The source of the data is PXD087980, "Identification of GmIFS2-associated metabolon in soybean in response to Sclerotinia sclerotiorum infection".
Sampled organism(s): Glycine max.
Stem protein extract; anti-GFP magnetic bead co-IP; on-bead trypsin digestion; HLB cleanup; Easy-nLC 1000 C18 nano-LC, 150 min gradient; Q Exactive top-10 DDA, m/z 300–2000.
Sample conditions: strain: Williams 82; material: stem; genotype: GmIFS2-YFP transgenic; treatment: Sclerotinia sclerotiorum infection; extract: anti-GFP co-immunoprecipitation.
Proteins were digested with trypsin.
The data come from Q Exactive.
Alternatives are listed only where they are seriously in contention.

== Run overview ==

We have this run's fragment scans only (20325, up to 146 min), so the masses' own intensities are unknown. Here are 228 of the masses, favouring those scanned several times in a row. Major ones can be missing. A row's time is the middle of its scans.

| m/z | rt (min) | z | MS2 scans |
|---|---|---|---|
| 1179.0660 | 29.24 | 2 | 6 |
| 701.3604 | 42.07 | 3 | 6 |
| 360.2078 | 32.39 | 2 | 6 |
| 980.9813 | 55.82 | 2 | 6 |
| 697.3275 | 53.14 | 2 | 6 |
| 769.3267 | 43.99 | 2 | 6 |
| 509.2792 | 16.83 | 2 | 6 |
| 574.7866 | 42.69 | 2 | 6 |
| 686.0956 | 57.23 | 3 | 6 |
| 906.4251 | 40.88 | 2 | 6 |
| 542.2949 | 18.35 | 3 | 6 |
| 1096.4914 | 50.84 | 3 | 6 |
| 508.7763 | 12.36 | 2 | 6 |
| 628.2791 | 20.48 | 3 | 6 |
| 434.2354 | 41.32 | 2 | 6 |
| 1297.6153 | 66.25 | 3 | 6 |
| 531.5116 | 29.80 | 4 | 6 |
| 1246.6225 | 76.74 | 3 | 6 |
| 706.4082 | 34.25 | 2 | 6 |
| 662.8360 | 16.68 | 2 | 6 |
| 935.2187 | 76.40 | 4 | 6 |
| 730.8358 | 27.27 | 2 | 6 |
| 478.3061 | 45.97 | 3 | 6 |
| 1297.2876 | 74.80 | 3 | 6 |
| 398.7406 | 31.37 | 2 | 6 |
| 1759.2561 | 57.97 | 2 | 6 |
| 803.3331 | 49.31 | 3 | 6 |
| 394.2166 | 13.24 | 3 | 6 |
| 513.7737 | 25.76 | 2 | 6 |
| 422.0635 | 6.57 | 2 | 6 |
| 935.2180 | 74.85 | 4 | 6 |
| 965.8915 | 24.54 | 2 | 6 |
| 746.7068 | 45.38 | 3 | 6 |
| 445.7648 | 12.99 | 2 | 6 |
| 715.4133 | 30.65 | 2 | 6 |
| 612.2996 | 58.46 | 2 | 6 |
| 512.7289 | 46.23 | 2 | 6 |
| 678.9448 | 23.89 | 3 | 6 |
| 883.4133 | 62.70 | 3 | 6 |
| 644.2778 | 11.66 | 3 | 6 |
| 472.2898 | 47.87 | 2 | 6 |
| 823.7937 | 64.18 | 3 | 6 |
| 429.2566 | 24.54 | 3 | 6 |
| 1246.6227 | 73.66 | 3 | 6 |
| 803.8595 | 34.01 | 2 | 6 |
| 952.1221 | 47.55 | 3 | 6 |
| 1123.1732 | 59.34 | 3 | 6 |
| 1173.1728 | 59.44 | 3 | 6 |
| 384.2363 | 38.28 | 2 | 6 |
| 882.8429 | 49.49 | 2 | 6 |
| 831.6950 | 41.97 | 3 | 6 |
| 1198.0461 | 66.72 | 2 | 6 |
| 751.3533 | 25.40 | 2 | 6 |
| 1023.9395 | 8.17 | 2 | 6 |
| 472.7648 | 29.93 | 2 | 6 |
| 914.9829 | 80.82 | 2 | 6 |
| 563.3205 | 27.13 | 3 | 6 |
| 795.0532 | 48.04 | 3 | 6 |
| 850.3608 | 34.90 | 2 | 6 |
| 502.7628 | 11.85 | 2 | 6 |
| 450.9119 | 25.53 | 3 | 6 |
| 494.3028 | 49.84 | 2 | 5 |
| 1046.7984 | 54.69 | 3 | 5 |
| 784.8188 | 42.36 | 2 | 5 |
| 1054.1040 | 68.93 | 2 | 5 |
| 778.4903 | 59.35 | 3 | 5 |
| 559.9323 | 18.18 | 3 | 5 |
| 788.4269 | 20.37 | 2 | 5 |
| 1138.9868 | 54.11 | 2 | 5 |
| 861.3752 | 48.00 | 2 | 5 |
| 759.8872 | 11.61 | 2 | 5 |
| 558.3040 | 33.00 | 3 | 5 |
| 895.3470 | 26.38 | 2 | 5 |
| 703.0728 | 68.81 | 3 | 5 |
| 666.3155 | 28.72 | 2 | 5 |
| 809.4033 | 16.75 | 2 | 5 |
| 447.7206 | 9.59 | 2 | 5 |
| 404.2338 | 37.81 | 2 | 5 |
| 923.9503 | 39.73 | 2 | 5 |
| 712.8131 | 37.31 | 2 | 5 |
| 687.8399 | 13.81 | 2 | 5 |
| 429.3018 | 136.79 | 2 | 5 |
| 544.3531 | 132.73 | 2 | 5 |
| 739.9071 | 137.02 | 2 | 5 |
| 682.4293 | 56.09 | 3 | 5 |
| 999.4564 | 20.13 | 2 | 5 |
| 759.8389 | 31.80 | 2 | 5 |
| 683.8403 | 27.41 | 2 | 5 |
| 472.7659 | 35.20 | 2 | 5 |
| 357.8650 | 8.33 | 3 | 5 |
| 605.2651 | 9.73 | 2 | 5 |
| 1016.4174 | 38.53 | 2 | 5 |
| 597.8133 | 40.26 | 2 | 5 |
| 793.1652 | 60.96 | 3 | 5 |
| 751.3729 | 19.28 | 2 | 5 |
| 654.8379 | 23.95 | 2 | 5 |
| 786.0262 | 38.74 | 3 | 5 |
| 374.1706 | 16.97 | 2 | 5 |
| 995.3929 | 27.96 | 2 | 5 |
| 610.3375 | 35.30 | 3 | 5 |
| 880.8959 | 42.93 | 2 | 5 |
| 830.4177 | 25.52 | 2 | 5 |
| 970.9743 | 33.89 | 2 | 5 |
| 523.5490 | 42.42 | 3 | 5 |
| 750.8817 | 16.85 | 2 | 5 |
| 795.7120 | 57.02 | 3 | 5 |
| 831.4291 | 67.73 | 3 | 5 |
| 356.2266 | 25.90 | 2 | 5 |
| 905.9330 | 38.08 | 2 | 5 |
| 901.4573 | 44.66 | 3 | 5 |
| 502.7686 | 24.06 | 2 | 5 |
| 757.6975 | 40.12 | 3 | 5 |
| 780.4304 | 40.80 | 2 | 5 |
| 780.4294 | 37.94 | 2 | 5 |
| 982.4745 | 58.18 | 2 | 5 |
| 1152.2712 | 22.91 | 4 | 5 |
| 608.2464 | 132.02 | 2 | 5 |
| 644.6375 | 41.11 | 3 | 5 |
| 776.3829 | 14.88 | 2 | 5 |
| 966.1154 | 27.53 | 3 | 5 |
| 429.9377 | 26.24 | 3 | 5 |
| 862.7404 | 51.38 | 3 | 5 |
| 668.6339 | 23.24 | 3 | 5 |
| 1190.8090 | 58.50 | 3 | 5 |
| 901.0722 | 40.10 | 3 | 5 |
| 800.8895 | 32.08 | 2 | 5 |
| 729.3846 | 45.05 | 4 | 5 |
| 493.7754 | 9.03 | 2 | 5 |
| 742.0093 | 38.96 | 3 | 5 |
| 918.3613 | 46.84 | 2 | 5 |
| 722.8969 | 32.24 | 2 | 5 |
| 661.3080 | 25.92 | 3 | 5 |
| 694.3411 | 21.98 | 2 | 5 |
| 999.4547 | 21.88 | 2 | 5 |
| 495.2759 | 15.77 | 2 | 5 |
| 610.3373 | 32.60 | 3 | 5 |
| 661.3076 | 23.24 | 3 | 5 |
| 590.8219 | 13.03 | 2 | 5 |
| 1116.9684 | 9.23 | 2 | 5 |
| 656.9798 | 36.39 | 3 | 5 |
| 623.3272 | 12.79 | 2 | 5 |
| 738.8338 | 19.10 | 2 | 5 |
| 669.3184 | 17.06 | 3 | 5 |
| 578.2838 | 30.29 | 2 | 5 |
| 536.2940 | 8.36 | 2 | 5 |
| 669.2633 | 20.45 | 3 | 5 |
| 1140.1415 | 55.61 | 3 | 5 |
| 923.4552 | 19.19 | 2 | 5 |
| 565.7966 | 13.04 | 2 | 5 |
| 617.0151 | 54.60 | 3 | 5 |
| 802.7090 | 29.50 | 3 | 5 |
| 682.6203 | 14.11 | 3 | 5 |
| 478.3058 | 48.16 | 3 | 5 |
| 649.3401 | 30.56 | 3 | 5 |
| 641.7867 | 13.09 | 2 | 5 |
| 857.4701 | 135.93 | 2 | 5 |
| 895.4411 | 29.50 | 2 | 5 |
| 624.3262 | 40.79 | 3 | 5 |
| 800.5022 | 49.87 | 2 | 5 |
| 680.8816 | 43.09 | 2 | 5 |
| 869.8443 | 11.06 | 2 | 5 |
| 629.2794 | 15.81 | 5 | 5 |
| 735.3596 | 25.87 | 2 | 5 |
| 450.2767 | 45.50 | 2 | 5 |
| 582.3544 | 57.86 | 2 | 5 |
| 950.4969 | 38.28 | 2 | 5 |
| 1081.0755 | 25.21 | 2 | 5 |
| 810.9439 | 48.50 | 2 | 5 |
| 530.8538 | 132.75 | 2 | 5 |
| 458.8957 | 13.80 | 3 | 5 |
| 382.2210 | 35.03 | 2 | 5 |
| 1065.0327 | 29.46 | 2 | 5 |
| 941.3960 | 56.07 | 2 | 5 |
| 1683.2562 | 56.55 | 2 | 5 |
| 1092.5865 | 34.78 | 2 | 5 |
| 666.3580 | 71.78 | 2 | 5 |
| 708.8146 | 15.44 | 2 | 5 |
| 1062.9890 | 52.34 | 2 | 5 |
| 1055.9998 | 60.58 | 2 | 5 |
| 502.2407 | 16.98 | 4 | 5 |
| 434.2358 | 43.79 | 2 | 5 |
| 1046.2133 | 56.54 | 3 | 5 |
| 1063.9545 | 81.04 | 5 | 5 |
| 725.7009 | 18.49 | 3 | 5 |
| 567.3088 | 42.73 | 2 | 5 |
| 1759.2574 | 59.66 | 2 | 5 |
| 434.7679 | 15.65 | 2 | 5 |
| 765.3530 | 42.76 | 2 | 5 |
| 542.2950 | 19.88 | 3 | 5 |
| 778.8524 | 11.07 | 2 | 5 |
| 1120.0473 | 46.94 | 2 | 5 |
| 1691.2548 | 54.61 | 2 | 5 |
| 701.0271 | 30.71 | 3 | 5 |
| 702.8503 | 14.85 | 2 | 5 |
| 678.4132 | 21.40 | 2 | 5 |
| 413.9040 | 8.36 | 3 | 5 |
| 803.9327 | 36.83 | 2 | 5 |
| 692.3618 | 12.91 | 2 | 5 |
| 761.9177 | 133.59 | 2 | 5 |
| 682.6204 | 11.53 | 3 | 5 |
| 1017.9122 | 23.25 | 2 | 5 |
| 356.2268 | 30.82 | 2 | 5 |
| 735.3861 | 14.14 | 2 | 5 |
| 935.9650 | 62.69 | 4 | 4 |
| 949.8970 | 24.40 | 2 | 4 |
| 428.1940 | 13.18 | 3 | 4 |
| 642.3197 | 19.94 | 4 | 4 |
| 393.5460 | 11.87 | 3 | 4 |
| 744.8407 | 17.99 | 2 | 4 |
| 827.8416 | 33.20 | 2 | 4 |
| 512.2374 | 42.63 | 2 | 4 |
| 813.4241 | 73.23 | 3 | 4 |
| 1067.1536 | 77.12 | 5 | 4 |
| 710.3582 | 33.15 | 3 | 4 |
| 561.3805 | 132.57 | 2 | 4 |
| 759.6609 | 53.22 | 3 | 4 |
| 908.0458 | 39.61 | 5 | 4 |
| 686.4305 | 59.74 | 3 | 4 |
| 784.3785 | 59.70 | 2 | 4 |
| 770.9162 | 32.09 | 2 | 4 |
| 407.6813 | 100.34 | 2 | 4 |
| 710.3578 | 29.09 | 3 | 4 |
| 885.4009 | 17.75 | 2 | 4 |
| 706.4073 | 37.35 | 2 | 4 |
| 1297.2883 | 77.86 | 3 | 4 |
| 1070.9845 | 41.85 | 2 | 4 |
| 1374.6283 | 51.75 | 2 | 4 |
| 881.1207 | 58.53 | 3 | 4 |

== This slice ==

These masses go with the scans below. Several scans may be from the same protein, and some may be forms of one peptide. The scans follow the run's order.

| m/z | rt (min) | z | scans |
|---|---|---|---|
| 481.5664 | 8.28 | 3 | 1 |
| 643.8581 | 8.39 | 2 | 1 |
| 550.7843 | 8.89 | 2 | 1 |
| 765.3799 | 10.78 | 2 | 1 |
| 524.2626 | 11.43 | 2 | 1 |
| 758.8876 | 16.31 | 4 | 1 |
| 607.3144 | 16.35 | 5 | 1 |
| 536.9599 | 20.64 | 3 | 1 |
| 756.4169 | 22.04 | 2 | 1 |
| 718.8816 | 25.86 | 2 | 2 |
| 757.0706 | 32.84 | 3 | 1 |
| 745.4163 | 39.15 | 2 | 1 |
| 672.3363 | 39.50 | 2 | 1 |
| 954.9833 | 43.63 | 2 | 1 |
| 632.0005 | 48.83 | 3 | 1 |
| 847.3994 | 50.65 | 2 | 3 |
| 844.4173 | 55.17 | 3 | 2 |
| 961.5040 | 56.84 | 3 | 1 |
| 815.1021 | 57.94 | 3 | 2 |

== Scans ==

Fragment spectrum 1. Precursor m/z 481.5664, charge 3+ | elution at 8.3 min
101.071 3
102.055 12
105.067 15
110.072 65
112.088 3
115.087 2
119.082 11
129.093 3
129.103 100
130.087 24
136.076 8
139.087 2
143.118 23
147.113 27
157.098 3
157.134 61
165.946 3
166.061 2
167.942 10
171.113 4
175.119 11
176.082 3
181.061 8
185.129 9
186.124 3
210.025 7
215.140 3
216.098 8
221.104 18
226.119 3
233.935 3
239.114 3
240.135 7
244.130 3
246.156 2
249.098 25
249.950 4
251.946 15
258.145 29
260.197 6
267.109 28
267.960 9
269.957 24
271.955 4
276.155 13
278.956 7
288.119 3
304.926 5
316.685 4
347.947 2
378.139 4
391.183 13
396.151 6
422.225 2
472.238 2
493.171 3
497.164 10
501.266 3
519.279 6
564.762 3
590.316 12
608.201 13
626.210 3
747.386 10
Ion assignments: y1 at 147.113, y2 at 276.155, y3 at 391.183, y4 at 519.279, y5++ at 316.685, y6 at 747.386, y9++ at 564.762, b2 at 185.129, b4++ at 226.119, y1-H2O at 129.103, y1-NH3 at 130.087, y2-H2O at 258.145, y4-H2O at 501.266, a2 at 157.134, int. EHE-H2O at 378.139, int. EHE at 396.151, int. DDLK at 472.238, int. HEDD at 497.164, imm E at 102.055, imm H at 110.072
Putative peptide: AIEHEDDLKDEK as its M+1 isotope
Probability: 99%
Protein: AAA+ ATPase domain-containing protein (LOC100779787, A0A0R4J3N1)

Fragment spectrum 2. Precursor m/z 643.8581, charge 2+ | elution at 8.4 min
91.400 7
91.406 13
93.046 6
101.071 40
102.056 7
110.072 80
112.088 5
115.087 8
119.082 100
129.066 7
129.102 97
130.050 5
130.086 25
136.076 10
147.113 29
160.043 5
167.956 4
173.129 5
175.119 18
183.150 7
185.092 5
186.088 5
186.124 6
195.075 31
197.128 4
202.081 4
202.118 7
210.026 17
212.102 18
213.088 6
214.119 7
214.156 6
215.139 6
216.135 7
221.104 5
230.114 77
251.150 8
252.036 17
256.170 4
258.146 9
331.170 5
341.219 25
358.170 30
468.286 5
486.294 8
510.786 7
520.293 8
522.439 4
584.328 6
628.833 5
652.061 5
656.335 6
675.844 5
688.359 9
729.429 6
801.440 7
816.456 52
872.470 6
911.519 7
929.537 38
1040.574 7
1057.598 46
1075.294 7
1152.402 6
Ion assignments: y1 at 147.113, y4 at 486.294, y6 at 729.429, y7 at 816.456, y8 at 929.537, y9 at 1057.598, b2 at 230.114, b3 at 358.170, y1-H2O at 129.102, y1-NH3 at 130.086, y2-H2O at 258.146, y4-H2O at 468.286, y8-H2O at 911.519, y9-NH3 at 1040.574, y9-H2O++ at 520.293, y10-H2O++ at 584.328, b2-H2O at 212.102, b2-NH3 at 213.088, a2 at 202.118, int. SSR at 331.170, imm Q at 101.071, imm E at 102.056, imm R-NH3 at 112.088
Putative peptide: TQQISSRPIEK
Probability: 99%
Protein: MPN domain-containing protein (LOC100790393, I1LMP2)

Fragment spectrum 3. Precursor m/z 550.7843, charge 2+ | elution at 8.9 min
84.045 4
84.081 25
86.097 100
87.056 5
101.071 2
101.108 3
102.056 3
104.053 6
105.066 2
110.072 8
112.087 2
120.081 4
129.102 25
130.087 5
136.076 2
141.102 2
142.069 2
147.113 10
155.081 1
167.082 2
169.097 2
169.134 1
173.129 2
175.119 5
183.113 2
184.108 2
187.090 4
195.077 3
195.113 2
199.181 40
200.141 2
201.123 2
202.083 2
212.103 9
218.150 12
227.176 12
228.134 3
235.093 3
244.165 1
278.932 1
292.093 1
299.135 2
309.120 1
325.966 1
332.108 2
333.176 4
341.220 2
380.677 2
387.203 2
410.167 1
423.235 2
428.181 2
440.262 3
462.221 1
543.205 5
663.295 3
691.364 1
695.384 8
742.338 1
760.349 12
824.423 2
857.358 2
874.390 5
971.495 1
Ion assignments: y1 at 147.113, y2 at 218.150, y3 at 333.176, y4 at 462.221, y6 at 663.295, y7 at 760.349, y7++ at 380.677, y8 at 874.390, b2 at 227.176, b3 at 341.220, y1-H2O at 129.102, y1-NH3 at 130.087, y2-H2O at 200.141, y2-NH3 at 201.123, y7-H2O at 742.338, y8-NH3 at 857.358, a2 at 199.181, int. NP-CO at 184.108, int. NS at 202.083, int. NP at 212.103, int. IN at 228.134, int. PNS at 299.135, int. SED at 332.108, int. PNSE at 428.181, int. PNSED at 543.205, imm E-H2O at 84.045, imm K-NH3 at 84.081, imm L/I at 86.097, imm N at 87.056, imm K at 101.108, imm E at 102.056
Putative peptide: IINPNSEDAK
Probability: 99%
Protein: AAA+ ATPase domain-containing protein (LOC100779787, A0A0R4J3N1)

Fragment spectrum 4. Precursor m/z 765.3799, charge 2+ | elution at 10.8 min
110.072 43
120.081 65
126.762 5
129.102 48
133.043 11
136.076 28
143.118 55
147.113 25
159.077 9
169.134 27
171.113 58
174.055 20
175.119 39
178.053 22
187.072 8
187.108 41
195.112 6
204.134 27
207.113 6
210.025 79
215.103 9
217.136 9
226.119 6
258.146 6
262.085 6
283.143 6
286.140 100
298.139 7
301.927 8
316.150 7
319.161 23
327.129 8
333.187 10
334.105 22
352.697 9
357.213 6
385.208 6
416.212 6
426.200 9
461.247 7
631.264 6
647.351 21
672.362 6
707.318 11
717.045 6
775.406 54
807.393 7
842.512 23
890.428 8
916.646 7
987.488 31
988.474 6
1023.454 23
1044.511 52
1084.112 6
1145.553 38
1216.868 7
Ion assignments: y1 at 175.119, y3 at 333.187, y4 at 461.247, y6 at 647.351, y8 at 775.406, y9 at 890.428, y10 at 987.488, y11 at 1044.511, y12 at 1145.553, b2 at 171.113, b3 at 286.140, b4 at 385.208, a2 at 143.118, a3 at 258.146, a4 at 357.213, int. TG at 159.077, int. SV at 187.108, int. VD at 215.103, int. DVT-H2O at 298.139, int. DVT at 316.150, int. GPDG at 327.129
Putative peptide: AVDVTGPDGASVQGTR
Probability: 99%
Protein: CSD domain-containing protein (GLYMA_11G105900, A0A0R0HF66)

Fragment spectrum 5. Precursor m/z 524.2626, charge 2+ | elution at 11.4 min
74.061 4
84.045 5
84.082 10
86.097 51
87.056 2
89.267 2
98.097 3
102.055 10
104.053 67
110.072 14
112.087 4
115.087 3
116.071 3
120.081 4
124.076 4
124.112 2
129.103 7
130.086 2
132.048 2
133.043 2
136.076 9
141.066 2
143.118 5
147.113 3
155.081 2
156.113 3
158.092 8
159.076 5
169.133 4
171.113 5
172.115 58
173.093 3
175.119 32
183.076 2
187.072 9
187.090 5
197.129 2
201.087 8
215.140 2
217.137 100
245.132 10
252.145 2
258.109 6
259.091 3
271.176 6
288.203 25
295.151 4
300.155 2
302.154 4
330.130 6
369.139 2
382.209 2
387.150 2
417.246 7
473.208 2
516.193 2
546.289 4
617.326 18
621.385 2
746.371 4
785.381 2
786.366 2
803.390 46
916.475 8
Ion assignments: y1 at 147.113, y7 at 746.371, y8 at 803.390, y9 at 916.475, b2 at 245.132, b3 at 302.154, y1-H2O at 129.103, y1-NH3 at 130.086, y8-H2O at 785.381, a2 at 217.137, int. LG-CO at 143.118, int. LG at 171.113, imm K-NH3 at 84.082, imm L/I at 86.097, imm N at 87.056, imm M at 104.053
Putative peptide: MLGSNVSPDK
Probability: 80%
Alternatives: something unlisted, probability 20%
Protein: DYW domain-containing protein (LOC100806592, K7LCM4), if the peptide is right

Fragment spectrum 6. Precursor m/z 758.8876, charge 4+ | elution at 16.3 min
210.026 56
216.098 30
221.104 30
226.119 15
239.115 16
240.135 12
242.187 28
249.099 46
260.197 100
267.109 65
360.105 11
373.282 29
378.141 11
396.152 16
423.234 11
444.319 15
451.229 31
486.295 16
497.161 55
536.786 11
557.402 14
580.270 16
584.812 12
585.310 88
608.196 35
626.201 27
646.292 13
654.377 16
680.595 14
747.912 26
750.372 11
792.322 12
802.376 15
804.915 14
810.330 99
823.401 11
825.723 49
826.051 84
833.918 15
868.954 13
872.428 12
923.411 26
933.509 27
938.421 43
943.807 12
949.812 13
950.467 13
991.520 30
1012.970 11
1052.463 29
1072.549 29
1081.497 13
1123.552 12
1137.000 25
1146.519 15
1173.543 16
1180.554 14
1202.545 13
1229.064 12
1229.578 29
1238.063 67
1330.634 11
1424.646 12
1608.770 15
Ion assignments: y2 at 260.197, y3 at 373.282, y4 at 444.319, y5 at 557.402, y13++ at 747.912, y16++ at 933.509, y24+++ at 949.812, b4 at 451.229, b4++ at 226.119, b5 at 580.270, b7 at 810.330, b8 at 923.411, b20++ at 1180.554, b21++ at 1238.063, b21+++ at 825.723, y2-H2O at 242.187, b7-H2O at 792.322, b21-H2O++ at 1229.064, a4 at 423.234, int. EDD at 360.105, int. EHE-H2O at 378.141, int. EHE at 396.152, int. HEDD at 497.161, b21+++ iso1 at 826.051
Putative peptide: AIEHEDDLKDEKNPRPLDEDDIALLK as its M+1 isotope
Probability: 90%
Protein: AAA+ ATPase domain-containing protein (LOC100779787, A0A0R4J3N1)

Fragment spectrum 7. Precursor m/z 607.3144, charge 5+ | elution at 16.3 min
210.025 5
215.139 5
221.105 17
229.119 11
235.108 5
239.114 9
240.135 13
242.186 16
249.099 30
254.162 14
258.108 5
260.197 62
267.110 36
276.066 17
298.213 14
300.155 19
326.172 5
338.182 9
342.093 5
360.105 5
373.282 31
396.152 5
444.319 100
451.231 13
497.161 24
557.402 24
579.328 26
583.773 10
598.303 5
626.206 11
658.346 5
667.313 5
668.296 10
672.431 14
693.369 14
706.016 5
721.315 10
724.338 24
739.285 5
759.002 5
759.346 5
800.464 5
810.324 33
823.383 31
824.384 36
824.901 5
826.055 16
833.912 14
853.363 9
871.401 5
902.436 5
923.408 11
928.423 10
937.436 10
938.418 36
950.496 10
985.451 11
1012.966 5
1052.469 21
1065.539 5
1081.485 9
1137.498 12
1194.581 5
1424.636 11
Ion assignments: y2 at 260.197, y3 at 373.282, y4 at 444.319, y5 at 557.402, y6 at 672.431, b4 at 451.231, b7 at 810.324, b8 at 923.408, b10++ at 583.773, b18+++ at 706.016, y2-H2O at 242.186, int. IAL at 298.213, int. DIA at 300.155, int. PLD at 326.172, int. EDD-H2O at 342.093, int. EDD at 360.105, int. EHE at 396.152, int. HEDD at 497.161, int. PRPLD at 579.328
Putative peptide: AIEHEDDLKDEKNPRPLDEDDIALLK as its M+1 isotope
Probability: 90%
Protein: AAA+ ATPase domain-containing protein (LOC100779787, A0A0R4J3N1)

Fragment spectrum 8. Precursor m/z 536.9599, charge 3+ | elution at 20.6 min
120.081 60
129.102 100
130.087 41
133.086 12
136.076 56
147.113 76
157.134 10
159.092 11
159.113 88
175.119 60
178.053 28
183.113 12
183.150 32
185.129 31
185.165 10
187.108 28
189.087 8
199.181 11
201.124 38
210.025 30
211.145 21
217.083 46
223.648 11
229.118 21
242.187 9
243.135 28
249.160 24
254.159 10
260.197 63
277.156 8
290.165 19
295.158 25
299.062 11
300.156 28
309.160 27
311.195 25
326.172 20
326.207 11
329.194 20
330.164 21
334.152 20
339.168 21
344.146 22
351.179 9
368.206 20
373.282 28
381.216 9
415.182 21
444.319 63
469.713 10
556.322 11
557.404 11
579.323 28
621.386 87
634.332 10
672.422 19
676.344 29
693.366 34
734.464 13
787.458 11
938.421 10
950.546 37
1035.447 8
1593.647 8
Ion assignments: y1 at 147.113, y2 at 260.197, y3 at 373.282, y4 at 444.319, y5 at 557.404, y7 at 787.458, b3 at 368.206, b6 at 693.366, y1-H2O at 129.102, y1-NH3 at 130.087, y2-H2O at 242.187, b3-NH3 at 351.179, b6-NH3 at 676.344, b9-NH3 at 1035.447, int. DIA at 300.156, int. PLD at 326.172, int. DDI at 344.146, int. DDIA at 415.182, int. PRPLD at 579.323
Putative peptide: NPRPLDEDDIALLK
Probability: 99%
Protein: AAA+ ATPase domain-containing protein (LOC100779787, A0A0R4J3N1)

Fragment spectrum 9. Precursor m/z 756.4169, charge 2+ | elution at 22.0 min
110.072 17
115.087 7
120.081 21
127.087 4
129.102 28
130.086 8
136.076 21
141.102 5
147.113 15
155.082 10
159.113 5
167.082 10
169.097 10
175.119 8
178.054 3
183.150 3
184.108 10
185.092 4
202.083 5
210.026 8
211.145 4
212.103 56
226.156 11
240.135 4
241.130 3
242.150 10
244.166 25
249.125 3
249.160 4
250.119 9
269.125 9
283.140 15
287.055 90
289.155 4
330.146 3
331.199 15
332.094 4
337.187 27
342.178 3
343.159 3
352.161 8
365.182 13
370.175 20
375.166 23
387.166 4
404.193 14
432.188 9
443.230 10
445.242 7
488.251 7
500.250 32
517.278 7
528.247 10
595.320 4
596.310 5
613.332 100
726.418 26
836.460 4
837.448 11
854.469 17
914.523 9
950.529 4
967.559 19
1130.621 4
Ion assignments: y1 at 147.113, y2 at 244.166, y3 at 331.199, y4 at 445.242, y6 at 613.332, y7 at 726.418, y8 at 854.469, y9 at 967.559, y10 at 1130.621, y1-H2O at 129.102, y1-NH3 at 130.086, y2-H2O at 226.156, y6-H2O at 595.320, y6-NH3 at 596.310, y8-H2O at 836.460, y8-NH3 at 837.448, y9-NH3 at 950.529, b4-NH3 at 365.182, b5-NH3 at 528.247, int. GPN at 269.125, int. PAN at 283.140, int. PANS at 370.175, int. PNY at 375.166, int. GPNY at 432.188, int. PNYL at 488.251, imm Y at 136.076
Putative peptide: LGPNYLQLPANSPK
Probability: 99%
Protein: Catalase-3 (CAT3, O48560)

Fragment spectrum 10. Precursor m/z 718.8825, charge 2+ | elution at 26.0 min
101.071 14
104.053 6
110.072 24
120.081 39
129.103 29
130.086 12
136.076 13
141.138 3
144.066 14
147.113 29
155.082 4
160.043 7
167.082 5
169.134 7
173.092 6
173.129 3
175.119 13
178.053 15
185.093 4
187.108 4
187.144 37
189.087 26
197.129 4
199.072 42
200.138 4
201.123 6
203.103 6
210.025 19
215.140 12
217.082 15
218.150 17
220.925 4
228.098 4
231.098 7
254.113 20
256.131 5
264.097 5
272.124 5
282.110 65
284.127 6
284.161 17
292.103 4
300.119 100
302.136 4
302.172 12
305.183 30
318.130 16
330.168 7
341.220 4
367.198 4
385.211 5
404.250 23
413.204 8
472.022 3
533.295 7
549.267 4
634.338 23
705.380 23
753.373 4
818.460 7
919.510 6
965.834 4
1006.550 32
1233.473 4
Ion assignments: y1 at 147.113, y2 at 218.150, y3 at 305.183, y4 at 404.250, y5 at 533.295, y6 at 634.338, y7 at 705.380, y8 at 818.460, y9 at 919.510, y10 at 1006.550, b2 at 217.082, b3 at 318.130, y1-H2O at 129.103, y1-NH3 at 130.086, y2-H2O at 200.138, y2-NH3 at 201.123, b2-H2O at 199.072, b3-H2O at 300.119, b4-H2O at 413.204, a2 at 189.087, int. AT-H2O at 155.082, int. AT at 173.092, int. TT-H2O at 185.093, int. VS at 187.108, int. TI-CO at 187.144, int. TI-H2O at 197.129, int. TT at 203.103, int. TI at 215.140, int. TE at 231.098, int. ATE-H2O at 284.127, int. TIS-H2O at 284.161, int. ATE at 302.136, int. TIS at 302.172, int. TEV at 330.168
Putative peptide: DTTISTLATEVSAK
Probability: 99%
Protein: MPN domain-containing protein (LOC100790393, I1LMP2)

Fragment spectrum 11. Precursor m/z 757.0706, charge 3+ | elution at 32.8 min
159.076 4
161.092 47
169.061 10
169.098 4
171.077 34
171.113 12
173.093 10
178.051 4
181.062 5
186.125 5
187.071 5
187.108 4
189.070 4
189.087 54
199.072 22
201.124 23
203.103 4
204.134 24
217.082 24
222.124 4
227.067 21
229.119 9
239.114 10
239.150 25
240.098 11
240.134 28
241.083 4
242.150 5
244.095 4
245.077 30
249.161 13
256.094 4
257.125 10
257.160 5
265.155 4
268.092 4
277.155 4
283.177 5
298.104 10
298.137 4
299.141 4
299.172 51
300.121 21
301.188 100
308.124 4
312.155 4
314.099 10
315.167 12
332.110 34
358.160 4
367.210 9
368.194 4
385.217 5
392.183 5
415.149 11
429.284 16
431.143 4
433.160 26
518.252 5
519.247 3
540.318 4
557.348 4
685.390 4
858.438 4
Ion assignments: nothing assigned
Putative peptide: unknown

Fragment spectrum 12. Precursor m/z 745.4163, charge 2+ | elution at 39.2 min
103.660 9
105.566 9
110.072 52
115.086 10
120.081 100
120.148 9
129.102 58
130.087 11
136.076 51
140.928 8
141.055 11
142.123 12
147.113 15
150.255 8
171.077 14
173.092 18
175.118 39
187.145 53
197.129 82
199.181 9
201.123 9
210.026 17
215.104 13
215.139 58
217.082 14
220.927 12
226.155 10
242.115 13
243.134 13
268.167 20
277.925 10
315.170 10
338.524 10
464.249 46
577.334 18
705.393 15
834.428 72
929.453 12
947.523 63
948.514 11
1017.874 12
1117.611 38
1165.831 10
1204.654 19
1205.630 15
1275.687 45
Ion assignments: y1 at 175.118, y4 at 464.249, y5 at 577.334, y6 at 705.393, y7 at 834.428, y8 at 947.523, y10 at 1117.611, y11 at 1204.654, y12 at 1275.687, b2 at 215.139, b2-H2O at 197.129, b3-H2O at 268.167, a2 at 187.145, int. TA at 173.092, int. IS at 201.123, int. LE at 243.134
Putative peptide: ITASGLLEQISTTR
Probability: 99%
Protein: Beta-galactosidase (LOC100804103, K7MNX9)

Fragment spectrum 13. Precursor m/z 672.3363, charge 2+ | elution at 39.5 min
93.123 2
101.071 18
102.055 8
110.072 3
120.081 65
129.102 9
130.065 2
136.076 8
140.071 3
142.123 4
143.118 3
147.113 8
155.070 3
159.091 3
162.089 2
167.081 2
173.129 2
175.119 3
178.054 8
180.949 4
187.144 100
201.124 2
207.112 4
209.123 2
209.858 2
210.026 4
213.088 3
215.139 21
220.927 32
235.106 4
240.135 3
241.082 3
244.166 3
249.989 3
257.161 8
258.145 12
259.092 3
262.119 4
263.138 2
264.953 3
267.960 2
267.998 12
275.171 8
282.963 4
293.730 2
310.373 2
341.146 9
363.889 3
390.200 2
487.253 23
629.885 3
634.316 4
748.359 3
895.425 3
Ion assignments: y1 at 147.113, y2 at 275.171, y3 at 390.200, y4 at 487.253, y5 at 634.316, y6 at 748.359, y7 at 895.425, b2 at 215.139, y1-H2O at 129.102, y2-H2O at 257.161, y2-NH3 at 258.145, a2 at 187.144, int. FS-CO at 207.112, int. PD at 213.088, int. FS at 235.106, int. FN at 262.119, int. PDQ at 341.146, imm Q at 101.071, imm F at 120.081
Putative peptide: TIFSFNFPDQK
Probability: 99%
Protein: Uncharacterized protein (LOC100805016, C6TGZ7)

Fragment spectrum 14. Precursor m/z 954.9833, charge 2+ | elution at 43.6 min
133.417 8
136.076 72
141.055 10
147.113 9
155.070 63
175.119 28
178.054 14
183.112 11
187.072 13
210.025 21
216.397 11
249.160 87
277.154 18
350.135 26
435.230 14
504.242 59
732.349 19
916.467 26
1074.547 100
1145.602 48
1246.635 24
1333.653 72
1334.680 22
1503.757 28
Ion assignments: y1 at 175.119, y4 at 504.242, y6 at 732.349, y8 at 916.467, y10 at 1074.547, y11 at 1145.602, y12 at 1246.635, y13 at 1333.653, y15 at 1503.757, b2 at 277.154, a2 at 249.160, int. EG at 187.072, int. YEG at 350.135, imm Y at 136.076
Putative peptide: LYEGLSTAGTAILDEAER
Probability: 99%
Protein: Uncharacterized protein (GLYMA_11G122700, I1LJJ4)

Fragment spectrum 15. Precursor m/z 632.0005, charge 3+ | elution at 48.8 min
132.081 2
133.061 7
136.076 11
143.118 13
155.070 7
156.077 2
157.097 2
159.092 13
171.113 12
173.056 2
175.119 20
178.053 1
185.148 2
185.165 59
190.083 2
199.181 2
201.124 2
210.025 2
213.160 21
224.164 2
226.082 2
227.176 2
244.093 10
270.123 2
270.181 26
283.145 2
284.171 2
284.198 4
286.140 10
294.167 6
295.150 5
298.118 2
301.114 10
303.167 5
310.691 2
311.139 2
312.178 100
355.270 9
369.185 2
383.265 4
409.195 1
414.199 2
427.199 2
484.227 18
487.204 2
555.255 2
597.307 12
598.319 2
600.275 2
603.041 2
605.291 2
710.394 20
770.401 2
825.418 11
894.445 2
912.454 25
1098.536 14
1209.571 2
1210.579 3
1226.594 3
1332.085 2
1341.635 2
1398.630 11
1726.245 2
Ion assignments: y1 at 175.119, y2 at 312.178, y4 at 484.227, y5 at 597.307, y6 at 710.394, y7 at 825.418, y8 at 912.454, y9 at 1098.536, y10 at 1226.594, y12 at 1398.630, b2 at 213.160, b3 at 270.181, b4 at 383.265, y2-H2O at 294.167, y2-NH3 at 295.150, y3-H2O at 409.195, y8-H2O at 894.445, y10-NH3 at 1209.571, y10-NH3++ at 605.291, a2 at 185.165, a4 at 355.270, int. GI-CO at 143.118, int. VG at 157.097, int. GI at 171.113, int. GD at 173.056, int. II-CO at 199.181, int. II at 227.176, int. DQ at 244.093, int. GII at 284.198, int. IGD at 286.140, int. GDQ at 301.114, int. IGDQ at 414.199, imm W at 159.092, y10-NH3 iso1 at 1210.579
Putative peptide: IVGIIGDQWSDLLGDHR
Probability: 99%
Protein: Stem 31 kDa glycoprotein (VSPB, P10743)

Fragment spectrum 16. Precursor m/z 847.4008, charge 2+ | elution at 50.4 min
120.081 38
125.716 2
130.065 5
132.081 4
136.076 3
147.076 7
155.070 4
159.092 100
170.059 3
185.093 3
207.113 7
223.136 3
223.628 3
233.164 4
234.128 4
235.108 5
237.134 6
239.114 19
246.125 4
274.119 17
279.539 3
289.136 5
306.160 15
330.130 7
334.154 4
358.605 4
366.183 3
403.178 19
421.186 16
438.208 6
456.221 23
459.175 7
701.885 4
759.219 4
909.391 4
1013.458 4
Ion assignments: y1 at 147.076, y4 at 456.221, y9 at 1013.458, b2 at 235.108, b3 at 421.186, y4-H2O at 438.208, b3-H2O at 403.178, a2 at 207.113, int. VH at 237.134, int. HT at 239.114, int. SW-CO at 246.125, int. SW at 274.119, int. WF-CO at 306.160, int. DDV at 330.130, int. WF at 334.154, int. DDVE at 459.175, imm F at 120.081, imm W at 159.092
Putative peptide: FSWFIDDVEVHTAQ
Probability: 70%
Alternatives: something unlisted, probability 30%

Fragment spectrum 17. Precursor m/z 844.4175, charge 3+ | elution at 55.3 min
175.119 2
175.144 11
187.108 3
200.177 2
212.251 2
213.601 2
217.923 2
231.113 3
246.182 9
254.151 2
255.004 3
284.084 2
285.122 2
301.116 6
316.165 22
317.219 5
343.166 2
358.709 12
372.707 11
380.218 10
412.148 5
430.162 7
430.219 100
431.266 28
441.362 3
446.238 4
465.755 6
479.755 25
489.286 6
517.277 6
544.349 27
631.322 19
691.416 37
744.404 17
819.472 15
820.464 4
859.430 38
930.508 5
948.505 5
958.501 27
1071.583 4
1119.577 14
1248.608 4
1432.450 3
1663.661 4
Ion assignments: y1 at 175.119, y7 at 744.404, y7++ at 372.707, y8 at 859.430, y8++ at 430.219, y9 at 958.501, y9++ at 479.755, int. SV at 187.108, int. ADN at 301.116
Putative peptide: LQREFSNVYWYSVDADNGVIR
Probability: 40%
Alternatives: something unlisted, probability 60%
Protein: ER membrane protein complex subunit 1 (LOC100807708, I1JUT9), if the peptide is right

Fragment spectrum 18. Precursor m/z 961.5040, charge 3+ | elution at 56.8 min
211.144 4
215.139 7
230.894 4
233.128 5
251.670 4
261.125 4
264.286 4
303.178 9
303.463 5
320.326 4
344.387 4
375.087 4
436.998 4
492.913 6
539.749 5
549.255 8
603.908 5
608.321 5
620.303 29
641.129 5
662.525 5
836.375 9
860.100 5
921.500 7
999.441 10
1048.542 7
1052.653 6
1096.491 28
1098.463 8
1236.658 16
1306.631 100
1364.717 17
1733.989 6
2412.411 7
Ion assignments: y2 at 303.178, y5 at 620.303, y7 at 836.375, y8 at 999.441, y9 at 1096.491, y11 at 1306.631, b12 at 1236.658, b13 at 1364.717, y9-H2O++ at 539.749, b10-H2O at 1048.542, a2 at 215.139, int. IP at 211.144, int. PY-CO at 233.128, int. PY at 261.125
Putative peptide: ELNSLSLAHTVAQVIPLPYTDSTEQR
Probability: 90%
Protein: ER membrane protein complex subunit 1 (LOC100807708, I1JUT9)

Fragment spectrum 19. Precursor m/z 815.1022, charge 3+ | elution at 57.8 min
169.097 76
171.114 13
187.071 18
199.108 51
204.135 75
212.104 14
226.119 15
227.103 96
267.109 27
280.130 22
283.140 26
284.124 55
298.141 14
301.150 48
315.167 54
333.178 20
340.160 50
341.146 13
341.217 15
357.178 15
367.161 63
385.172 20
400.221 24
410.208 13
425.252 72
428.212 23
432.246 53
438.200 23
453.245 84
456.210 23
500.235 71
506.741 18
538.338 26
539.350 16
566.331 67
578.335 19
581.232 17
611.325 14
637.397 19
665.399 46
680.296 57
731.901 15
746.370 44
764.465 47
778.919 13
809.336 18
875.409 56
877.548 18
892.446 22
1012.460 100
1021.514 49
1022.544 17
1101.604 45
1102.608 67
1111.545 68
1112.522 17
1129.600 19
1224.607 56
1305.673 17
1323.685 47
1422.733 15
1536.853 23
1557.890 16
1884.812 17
Ion assignments: y2 at 204.135, y3 at 333.178, y4 at 432.246, y7 at 746.370, y8 at 875.409, y9 at 1012.460, y9++ at 506.741, y10 at 1111.545, y11 at 1224.607, y12 at 1323.685, y13 at 1422.733, b2 at 169.097, b3 at 298.141, b5 at 456.210, b12 at 1021.514, y3-H2O at 315.167, y12-H2O at 1305.673, y23-NH3++ at 1129.600, b3-H2O at 280.130, b5-H2O at 438.200, b13-H2O at 1102.608, a5 at 428.212, int. PAG at 226.119, int. PAGG at 283.140, int. PEG at 284.124, int. PAGGG at 340.160, int. GGLL at 341.217, int. PEGT at 385.172, int. PAGGGL at 453.245
Putative peptide: APEGTPAGGGLLVVIVHEAQDVEGK
Probability: 99%
Protein: Uncharacterized protein (LOC100781189, I1LJ17)

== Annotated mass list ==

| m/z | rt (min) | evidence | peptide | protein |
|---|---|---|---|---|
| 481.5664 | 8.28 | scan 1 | AIEHEDDLKDEK as its M+1 isotope | AAA+ ATPase domain-containing protein (A0A0R4J3N1) |
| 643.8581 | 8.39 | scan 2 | TQQISSRPIEK | MPN domain-containing protein (I1LMP2) |
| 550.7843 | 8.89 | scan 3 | IINPNSEDAK | AAA+ ATPase domain-containing protein (A0A0R4J3N1) |
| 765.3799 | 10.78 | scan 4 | AVDVTGPDGASVQGTR | CSD domain-containing protein (A0A0R0HF66) |
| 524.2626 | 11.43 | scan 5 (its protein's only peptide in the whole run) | MLGSNVSPDK (uncertain) | DYW domain-containing protein (K7LCM4), if the peptide is right (rests on one peptide) |
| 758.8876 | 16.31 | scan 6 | AIEHEDDLKDEKNPRPLDEDDIALLK as its M+1 isotope | AAA+ ATPase domain-containing protein (A0A0R4J3N1) |
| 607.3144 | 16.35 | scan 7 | AIEHEDDLKDEKNPRPLDEDDIALLK as its M+1 isotope | AAA+ ATPase domain-containing protein (A0A0R4J3N1) |
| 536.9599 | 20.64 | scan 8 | NPRPLDEDDIALLK | AAA+ ATPase domain-containing protein (A0A0R4J3N1) |
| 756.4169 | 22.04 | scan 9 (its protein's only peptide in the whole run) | LGPNYLQLPANSPK | CAT3 (rests on one peptide) |
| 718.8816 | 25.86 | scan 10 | DTTISTLATEVSAK | MPN domain-containing protein (I1LMP2) |
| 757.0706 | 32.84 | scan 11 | unassigned | - |
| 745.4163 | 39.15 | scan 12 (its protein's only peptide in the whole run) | ITASGLLEQISTTR | Beta-galactosidase (K7MNX9) (rests on one peptide) |
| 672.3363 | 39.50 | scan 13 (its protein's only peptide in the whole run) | TIFSFNFPDQK | Uncharacterized protein (C6TGZ7) (rests on one peptide) |
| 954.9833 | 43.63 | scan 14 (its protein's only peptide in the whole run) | LYEGLSTAGTAILDEAER | Uncharacterized protein (I1LJJ4) (rests on one peptide) |
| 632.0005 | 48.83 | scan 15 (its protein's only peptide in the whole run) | IVGIIGDQWSDLLGDHR | VSPB (rests on one peptide) |
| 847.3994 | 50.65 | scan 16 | FSWFIDDVEVHTAQ (uncertain) | - |
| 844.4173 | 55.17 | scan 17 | LQREFSNVYWYSVDADNGVIR (only a guess) | ER membrane protein complex subunit 1 (I1JUT9), if the peptide is right |
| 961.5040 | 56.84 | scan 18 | ELNSLSLAHTVAQVIPLPYTDSTEQR | ER membrane protein complex subunit 1 (I1JUT9) |
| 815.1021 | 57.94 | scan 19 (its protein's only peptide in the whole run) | APEGTPAGGGLLVVIVHEAQDVEGK | Uncharacterized protein (I1LJ17) (rests on one peptide) |

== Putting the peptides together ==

- Scans 1, 3, 6, 7 and 8: 4 peptides of AAA+ ATPase domain-containing protein (LOC100779787, A0A0R4J3N1). These scans cover residues 2-27 and 94-103 of its 426 residues.
- Scans 2 and 10: 2 peptides of MPN domain-containing protein (LOC100790393, I1LMP2). These scans cover residues 6-16 and 189-202 of its 309 residues.